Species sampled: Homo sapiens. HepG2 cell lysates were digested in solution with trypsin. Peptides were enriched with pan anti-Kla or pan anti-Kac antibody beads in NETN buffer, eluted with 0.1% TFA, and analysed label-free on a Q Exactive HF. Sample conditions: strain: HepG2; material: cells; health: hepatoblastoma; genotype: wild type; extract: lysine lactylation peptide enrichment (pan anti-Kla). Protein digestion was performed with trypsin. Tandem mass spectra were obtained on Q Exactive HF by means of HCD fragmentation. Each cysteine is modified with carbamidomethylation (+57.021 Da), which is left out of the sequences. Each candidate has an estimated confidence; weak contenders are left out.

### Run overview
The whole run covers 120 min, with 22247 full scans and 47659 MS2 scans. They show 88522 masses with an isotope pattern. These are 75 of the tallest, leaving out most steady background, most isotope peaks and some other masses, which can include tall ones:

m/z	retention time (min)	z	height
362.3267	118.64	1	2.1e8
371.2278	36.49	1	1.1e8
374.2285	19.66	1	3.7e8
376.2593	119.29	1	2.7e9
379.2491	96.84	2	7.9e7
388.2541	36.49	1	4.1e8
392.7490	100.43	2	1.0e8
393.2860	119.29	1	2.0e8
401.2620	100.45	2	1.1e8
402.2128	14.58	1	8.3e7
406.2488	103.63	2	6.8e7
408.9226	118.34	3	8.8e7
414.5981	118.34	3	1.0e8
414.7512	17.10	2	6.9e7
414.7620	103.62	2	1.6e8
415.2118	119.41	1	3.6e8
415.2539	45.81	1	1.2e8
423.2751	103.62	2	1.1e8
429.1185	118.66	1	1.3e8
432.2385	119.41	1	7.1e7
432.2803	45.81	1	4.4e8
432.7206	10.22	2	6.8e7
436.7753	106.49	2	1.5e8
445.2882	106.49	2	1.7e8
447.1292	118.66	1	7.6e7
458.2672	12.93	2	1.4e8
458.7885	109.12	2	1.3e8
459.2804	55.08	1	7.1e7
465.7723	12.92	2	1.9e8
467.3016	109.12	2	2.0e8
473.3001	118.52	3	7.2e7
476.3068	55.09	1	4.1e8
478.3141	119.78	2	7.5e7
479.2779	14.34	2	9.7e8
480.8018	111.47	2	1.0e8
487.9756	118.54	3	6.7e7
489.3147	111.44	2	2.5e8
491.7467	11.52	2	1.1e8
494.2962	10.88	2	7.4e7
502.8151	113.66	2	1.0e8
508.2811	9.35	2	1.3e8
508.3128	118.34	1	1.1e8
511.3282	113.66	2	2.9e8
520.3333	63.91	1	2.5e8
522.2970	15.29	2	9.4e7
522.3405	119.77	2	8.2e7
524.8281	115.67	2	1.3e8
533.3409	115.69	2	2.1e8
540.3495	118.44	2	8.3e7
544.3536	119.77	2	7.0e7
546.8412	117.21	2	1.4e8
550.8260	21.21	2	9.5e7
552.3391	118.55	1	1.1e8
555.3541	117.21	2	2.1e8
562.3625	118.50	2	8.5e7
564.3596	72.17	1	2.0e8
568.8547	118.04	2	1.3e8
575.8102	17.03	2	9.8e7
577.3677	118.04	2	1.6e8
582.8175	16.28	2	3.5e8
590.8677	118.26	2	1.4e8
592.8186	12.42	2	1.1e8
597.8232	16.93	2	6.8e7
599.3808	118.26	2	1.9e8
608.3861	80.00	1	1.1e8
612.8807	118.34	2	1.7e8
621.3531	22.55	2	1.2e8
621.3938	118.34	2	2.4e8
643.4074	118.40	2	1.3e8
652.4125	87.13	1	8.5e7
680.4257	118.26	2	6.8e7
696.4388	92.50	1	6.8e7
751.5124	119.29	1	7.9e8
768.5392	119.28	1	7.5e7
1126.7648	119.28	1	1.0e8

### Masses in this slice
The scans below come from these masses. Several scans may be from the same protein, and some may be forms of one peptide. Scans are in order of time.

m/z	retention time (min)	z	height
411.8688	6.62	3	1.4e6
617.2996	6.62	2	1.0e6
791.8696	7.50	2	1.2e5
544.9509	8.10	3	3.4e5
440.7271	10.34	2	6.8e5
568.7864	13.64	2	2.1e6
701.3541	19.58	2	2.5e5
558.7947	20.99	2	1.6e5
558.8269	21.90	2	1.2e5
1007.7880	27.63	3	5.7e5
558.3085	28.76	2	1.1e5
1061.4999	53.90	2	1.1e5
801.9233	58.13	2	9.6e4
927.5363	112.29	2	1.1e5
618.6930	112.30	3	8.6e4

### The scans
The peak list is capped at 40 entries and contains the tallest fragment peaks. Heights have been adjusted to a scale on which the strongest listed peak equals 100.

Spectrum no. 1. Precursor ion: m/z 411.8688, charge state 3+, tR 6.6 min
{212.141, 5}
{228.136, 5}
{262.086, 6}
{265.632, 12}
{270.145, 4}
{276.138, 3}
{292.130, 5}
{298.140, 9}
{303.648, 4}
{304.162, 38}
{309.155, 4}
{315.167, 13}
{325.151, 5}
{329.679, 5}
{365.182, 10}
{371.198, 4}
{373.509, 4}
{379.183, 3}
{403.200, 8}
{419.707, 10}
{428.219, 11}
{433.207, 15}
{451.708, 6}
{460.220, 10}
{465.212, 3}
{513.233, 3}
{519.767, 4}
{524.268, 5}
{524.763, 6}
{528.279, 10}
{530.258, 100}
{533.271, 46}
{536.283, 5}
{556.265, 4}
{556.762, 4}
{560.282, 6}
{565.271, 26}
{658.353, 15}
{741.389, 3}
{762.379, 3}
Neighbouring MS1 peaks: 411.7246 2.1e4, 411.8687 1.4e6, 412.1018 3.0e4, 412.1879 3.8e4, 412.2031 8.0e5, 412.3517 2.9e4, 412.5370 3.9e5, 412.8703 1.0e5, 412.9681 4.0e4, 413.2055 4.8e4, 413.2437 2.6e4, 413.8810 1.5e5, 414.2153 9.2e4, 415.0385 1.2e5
Top hit: NK(+72.02)NM(+15.99)KPEER
Estimated probability: 0.90
Competing matches: -
Peak assignments: 262.086: internal NM(+15.99); 265.632: y4++; 276.138: internal M(+15.99)K; 298.140: b2-NH3; 304.162: y2; 315.167: b2; 329.679: y5++; 371.198: y6-CH4SO++; 403.200: y6++; 428.219: y7-CH4SO++; 433.207: y3; 451.708: y7-NH3++; 460.220: y7++; 513.233: y4-NH3; 528.279: y8-CH4SO++; 530.258: y4; 560.282: y8++; 658.353: y5; 741.389: y6-CH4SO

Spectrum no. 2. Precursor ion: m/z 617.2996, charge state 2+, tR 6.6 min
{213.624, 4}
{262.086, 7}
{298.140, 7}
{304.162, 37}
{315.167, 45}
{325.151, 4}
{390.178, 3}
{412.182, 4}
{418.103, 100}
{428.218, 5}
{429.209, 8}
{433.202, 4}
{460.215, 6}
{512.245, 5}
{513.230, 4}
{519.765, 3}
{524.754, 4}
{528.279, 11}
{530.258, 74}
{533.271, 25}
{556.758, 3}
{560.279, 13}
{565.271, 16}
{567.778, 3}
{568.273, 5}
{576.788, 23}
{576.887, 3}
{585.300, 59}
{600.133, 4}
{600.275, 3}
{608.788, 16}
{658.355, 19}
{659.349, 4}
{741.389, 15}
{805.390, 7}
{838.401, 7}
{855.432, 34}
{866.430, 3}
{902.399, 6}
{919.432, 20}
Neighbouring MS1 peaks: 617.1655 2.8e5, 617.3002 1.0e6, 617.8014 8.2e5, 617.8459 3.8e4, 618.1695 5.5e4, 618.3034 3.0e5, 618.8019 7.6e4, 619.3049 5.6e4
Same neutral mass as scan 1, at another charge and at about the same time. The peaks in common include scan 1's b2, y2, y3, y4, y5, y7++ and y8++.
Top hit: NK(+72.02)NM(+15.99)KPEER
Estimated probability: 0.90
Competing matches: -
Peak assignments: 262.086: internal NM(+15.99); 298.140: b2-NH3; 304.162: y2; 315.167: b2; 390.178: internal NM(+15.99)K; 412.182: b3-NH3; 428.218: y7-CH4SO++; 429.209: b3; 433.202: y3; 460.215: y7++; 512.245: y4-H2O; 513.230: y4-NH3; 528.279: y8-CH4SO++; 530.258: y4; 560.279: y8++; 585.300: precursor-CH4SO++; 608.788: precursor-NH3++; 658.355: y5; 741.389: y6-CH4SO; 805.390: y6; 855.432: y7-CH4SO; 902.399: y7-NH3; 919.432: y7

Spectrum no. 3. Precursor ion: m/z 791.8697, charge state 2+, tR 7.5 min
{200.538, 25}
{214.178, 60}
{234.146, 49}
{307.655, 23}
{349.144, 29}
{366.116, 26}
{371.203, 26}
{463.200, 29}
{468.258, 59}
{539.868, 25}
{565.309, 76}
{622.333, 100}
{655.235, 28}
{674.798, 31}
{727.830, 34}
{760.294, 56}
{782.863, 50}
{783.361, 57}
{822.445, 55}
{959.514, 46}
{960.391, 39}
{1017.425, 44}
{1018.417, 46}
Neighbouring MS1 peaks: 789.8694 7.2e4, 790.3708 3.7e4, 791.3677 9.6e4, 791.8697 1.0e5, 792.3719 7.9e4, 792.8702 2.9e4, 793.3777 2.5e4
Top hit: YGQNCHK(+72.02)GPPHSK selected as M+1
Estimated probability: 0.90
Competing matches: -
Peak assignments: 234.146: y2; 349.144: b3; 371.203: y3; 463.200: b4; 468.258: y4; 565.309: y5; 622.333: y6; 674.798: b11++; 760.294: b6; 782.863: precursor-NH3++; 783.361: precursor-NH3++ isotope; 822.445: y7; 959.514: y8; 960.391: b7; 1017.425: b8

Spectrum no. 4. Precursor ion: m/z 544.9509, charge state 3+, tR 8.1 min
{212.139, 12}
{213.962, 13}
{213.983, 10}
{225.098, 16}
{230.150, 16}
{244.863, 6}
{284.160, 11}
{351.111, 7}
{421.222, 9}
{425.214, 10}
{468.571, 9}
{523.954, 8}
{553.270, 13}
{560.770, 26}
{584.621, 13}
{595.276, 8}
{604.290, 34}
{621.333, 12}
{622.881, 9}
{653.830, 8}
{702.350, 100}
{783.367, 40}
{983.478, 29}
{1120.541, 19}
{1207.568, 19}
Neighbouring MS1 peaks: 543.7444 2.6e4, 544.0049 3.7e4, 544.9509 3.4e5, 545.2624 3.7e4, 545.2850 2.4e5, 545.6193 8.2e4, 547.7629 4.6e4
Top hit: TKPVSHK(+72.02)TENTYR
Estimated probability: 0.90
Competing matches: -
Peak assignments: 212.139: b2-H2O; 225.098: internal SH; 230.150: b2; 284.160: internal PVS; 421.222: y3-H2O; 425.214: internal SHK(+72.02); 468.571: y11+++; 553.270: y4; 560.770: y8++; 595.276: y9-H2O++; 604.290: y9++; 621.333: internal PVSHK(+72.02); 653.830: y10++; 702.350: y11++; 783.367: y6; 983.478: y7; 1120.541: y8; 1207.568: y9

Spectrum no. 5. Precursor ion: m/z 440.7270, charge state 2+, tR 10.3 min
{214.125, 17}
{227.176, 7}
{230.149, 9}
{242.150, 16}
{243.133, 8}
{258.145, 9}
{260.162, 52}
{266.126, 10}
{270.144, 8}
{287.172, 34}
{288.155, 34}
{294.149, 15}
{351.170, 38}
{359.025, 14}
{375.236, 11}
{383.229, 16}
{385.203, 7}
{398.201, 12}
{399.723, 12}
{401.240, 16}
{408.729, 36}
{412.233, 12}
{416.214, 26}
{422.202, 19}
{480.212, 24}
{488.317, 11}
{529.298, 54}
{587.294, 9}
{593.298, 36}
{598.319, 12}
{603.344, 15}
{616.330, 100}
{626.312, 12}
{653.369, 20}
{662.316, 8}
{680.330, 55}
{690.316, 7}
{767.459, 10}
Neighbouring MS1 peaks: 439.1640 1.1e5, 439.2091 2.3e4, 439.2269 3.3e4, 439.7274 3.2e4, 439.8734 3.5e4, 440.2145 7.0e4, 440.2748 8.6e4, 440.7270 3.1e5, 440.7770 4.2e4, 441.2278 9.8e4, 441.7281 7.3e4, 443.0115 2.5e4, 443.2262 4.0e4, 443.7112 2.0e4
Top hit: K(+72.02)SLEGM(+15.99)K
Estimated probability: 0.90
Competing matches: -
Peak assignments: 230.149: y2-CH4SO; 260.162: a2; 270.144: b2-H2O; 287.172: y3-CH4SO; 288.155: b2; 294.149: y2; 351.170: y3; 383.229: b3-H2O; 401.240: b3; 408.729: precursor-CH4SO++; 416.214: y4-CH4SO; 480.212: y4; 529.298: y5-CH4SO; 593.298: y5; 616.330: y6-CH4SO; 662.316: y6-H2O; 680.330: y6

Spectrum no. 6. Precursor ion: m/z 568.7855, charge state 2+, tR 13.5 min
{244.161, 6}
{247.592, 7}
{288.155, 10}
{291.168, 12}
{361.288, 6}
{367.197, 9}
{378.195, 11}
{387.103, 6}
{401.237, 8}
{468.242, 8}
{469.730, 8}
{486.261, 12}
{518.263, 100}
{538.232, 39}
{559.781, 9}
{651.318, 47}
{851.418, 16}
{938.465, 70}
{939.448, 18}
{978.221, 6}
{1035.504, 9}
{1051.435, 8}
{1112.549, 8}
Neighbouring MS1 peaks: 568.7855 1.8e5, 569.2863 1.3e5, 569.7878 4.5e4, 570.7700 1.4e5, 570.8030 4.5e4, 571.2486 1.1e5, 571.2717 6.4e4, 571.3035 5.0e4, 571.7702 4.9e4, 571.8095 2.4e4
Top hit: TPSK(+72.02)LCSGSK
Estimated probability: 0.90
Competing matches: -
Peak assignments: 288.155: internal SK(+72.02); 291.168: y3; 378.195: y4; 468.242: b4-H2O; 469.730: y8++; 486.261: b4; 518.263: y9++; 538.232: y5; 559.781: precursor-H2O++; 651.318: y6; 851.418: y7; 938.465: y8; 1035.504: y9

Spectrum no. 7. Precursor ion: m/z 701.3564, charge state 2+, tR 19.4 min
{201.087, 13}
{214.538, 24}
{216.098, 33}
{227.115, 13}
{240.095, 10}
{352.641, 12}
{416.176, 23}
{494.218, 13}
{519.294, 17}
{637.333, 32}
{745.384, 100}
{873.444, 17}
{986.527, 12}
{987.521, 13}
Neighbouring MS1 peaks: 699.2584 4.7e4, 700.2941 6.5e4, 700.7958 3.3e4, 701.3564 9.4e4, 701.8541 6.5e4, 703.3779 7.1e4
Top hit: NTAELQPESGK(+72.02)R
Estimated probability: 0.35
Competing matches: -
Peak assignments: 201.087: internal AE; 216.098: b2; 416.176: b4; 519.294: y4; 745.384: y6; 873.444: y7; 986.527: y8; 987.521: y8 isotope

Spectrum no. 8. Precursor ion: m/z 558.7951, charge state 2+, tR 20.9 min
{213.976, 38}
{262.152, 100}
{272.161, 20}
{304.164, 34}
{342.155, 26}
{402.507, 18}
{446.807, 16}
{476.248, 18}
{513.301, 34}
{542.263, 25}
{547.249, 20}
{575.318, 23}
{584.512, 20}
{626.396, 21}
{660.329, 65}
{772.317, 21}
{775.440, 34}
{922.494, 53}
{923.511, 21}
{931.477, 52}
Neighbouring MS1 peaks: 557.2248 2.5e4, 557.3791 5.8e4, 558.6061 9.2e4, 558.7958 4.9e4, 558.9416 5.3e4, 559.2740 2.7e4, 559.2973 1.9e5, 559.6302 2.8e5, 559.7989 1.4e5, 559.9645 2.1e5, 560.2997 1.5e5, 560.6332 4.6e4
Top hit: GHFK(+72.02)VVDSR
Estimated probability: 0.90
Competing matches: -
Peak assignments: 262.152: y2; 342.155: b3; 476.248: y4; 542.263: b4; 575.318: y5; 775.440: y6; 922.494: y7

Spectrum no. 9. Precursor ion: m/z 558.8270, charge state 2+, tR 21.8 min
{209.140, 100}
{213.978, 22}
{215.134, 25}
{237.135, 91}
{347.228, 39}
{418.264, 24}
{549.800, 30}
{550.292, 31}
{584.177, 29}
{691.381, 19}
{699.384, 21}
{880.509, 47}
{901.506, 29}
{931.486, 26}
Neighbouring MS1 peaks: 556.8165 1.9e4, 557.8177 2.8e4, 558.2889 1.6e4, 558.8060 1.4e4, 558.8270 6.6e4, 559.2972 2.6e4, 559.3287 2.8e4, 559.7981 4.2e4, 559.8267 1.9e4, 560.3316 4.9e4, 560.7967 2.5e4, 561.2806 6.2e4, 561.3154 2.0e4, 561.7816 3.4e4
Top hit: HVTYVVAK(+72.02)K
Estimated probability: 0.35
Competing matches: HVTYVVAKK(+72.02) - 0.05
These differ only in where the modification sits.
Peak assignments (best match): 209.140: a2; 237.135: b2; 347.228: y2; 418.264: y3; 699.384: b6; 880.509: y7

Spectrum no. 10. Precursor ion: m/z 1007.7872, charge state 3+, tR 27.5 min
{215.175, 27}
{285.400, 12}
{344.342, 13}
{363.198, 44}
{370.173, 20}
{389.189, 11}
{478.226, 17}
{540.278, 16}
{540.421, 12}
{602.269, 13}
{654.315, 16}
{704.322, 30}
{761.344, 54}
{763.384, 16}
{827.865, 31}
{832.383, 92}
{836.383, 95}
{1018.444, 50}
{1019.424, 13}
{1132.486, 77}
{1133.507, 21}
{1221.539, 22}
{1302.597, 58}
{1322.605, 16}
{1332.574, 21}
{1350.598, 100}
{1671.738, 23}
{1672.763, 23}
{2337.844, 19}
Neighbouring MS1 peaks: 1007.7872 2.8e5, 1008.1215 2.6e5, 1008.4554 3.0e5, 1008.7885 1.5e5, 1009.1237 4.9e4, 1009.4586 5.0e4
Top hit: GPPHSK(+72.02)SGGGTGEEPGSQGLNGEAGPEDSTR
Estimated probability: 0.40
Competing matches: -
Peak assignments: 363.198: y3; 370.173: internal PGSQ; 389.189: b4; 478.226: y4; 540.278: internal PGSQGL; 602.269: b13-H2O++; 704.322: y6; 761.344: y7; 763.384: b7; 827.865: y17-NH3++; 832.383: y8; 836.383: y17++; 1018.444: y10; 1132.486: y11; 1221.539: b13; 1302.597: y13; 1322.605: a14; 1332.574: b14-H2O; 1350.598: b14; 1671.738: y17

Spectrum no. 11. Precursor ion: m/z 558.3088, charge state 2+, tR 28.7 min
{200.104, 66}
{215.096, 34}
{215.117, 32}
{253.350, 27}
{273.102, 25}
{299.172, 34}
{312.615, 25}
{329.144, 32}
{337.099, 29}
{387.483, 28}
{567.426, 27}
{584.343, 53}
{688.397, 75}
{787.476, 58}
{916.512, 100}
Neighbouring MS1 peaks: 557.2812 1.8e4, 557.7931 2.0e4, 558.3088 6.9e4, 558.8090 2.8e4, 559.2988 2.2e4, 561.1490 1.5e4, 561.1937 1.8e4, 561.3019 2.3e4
Top hit: AQEVAELK(+72.02)R
Estimated probability: 0.35
Competing matches: -
Peak assignments: 200.104: b2; 329.144: b3; 688.397: y5; 787.476: y6; 916.512: y7

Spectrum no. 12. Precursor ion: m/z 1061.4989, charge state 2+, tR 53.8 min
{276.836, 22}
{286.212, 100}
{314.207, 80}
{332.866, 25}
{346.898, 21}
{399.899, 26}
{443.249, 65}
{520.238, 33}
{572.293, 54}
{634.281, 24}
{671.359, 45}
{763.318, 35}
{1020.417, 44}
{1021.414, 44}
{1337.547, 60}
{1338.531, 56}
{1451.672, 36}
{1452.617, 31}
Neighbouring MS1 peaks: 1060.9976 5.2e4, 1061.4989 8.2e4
Top hit: K(+72.02)LEEVLSTEGAEENGNSDK selected as M+1
Estimated probability: 0.90
Competing matches: -
Peak assignments: 286.212: a2; 314.207: b2; 443.249: b3; 520.238: y5; 572.293: b4; 634.281: y6; 671.359: b5; 763.318: y7; 1020.417: y10; 1021.414: y10 isotope; 1337.547: y13

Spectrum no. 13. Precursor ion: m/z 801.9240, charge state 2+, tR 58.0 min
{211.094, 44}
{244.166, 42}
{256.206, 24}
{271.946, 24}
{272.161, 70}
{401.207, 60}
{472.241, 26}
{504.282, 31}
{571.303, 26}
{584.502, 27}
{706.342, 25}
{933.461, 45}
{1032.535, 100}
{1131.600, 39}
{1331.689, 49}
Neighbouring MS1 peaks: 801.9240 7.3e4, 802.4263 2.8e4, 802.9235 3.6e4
Top hit: K(+72.02)AEAVVNTVDISER
Estimated probability: 0.40
Competing matches: -
Peak assignments: 244.166: a2; 272.161: b2; 401.207: b3; 472.241: b4; 504.282: y4; 571.303: b5; 706.342: b13-NH3++; 933.461: y8; 1032.535: y9; 1131.600: y10; 1331.689: y12

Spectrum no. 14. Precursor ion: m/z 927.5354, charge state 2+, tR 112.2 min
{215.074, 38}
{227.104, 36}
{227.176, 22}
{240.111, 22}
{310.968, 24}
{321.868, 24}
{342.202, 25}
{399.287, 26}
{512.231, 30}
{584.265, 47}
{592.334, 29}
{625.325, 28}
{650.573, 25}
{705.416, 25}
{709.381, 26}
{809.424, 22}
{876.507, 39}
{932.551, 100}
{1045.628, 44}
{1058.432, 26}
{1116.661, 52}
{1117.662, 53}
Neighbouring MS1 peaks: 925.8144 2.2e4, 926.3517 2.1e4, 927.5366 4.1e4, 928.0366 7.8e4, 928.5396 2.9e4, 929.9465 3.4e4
Top hit: ILDPEGLALGAVIASSK(+72.02)K
Estimated probability: 0.35
Competing matches: -
Peak assignments: 227.104: internal PE; 227.176: b2; 342.202: b3; 592.334: y5; 625.325: b6; 705.416: y6; 932.551: y9; 1045.628: y10; 1116.661: y11; 1117.662: y11 isotope

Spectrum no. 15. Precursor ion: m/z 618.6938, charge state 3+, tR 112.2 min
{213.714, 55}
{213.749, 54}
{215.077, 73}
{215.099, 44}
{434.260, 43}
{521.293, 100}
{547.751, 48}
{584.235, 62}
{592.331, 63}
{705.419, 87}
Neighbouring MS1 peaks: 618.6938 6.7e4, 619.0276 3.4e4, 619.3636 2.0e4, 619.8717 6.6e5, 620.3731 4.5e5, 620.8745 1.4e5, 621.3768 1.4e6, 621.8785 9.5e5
Top hit: ILDPEGLALGAVIASSK(+72.02)K
Estimated probability: 0.35
Competing matches: -
Peak assignments: 434.260: y3; 521.293: y4; 592.331: y5; 705.419: y6

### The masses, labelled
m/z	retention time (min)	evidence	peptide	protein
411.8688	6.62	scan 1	NK(+72.02)NM(+15.99)KPEER	RBM27
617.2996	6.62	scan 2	NK(+72.02)NM(+15.99)KPEER	RBM27
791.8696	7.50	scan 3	YGQNCHK(+72.02)GPPHSK selected as M+1	PPM1G
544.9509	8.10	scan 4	TKPVSHK(+72.02)TENTYR	UTP20
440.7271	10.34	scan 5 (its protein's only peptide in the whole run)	K(+72.02)SLEGM(+15.99)K	PPAN (rests on one peptide)
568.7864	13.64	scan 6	TPSK(+72.02)LCSGSK	RBM27
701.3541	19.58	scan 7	NTAELQPESGK(+72.02)R (only a guess)	PPM1G, if the peptide is right
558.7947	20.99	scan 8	GHFK(+72.02)VVDSR	FTSJ3
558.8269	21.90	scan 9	HVTYVVAK(+72.02)K (only a guess)	FTSJ3, if the peptide is right
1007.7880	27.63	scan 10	GPPHSK(+72.02)SGGGTGEEPGSQGLNGEAGPEDSTR (only a guess)	PPM1G, if the peptide is right
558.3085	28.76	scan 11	AQEVAELK(+72.02)R (only a guess)	FTSJ3, if the peptide is right
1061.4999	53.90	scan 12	K(+72.02)LEEVLSTEGAEENGNSDK selected as M+1	PPM1G
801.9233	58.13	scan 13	K(+72.02)AEAVVNTVDISER (only a guess)	FTSJ3, if the peptide is right
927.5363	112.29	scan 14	ILDPEGLALGAVIASSK(+72.02)K (only a guess)	FTSJ3, if the peptide is right
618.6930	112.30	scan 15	ILDPEGLALGAVIASSK(+72.02)K (only a guess)	FTSJ3, if the peptide is right

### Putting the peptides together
- Scans 1, 2 and 6: 2 peptides of RNA-binding protein 27 (RBM27, Q9P2N5). These scans cover residues 796-805 and 851-859 of its 1060 residues.
- Scans 3 and 12: 2 peptides of Protein phosphatase 1G (PPM1G, O15355). These scans cover residues 160-172 and 521-539 of its 546 residues. Scans 7 and 10 may belong here too.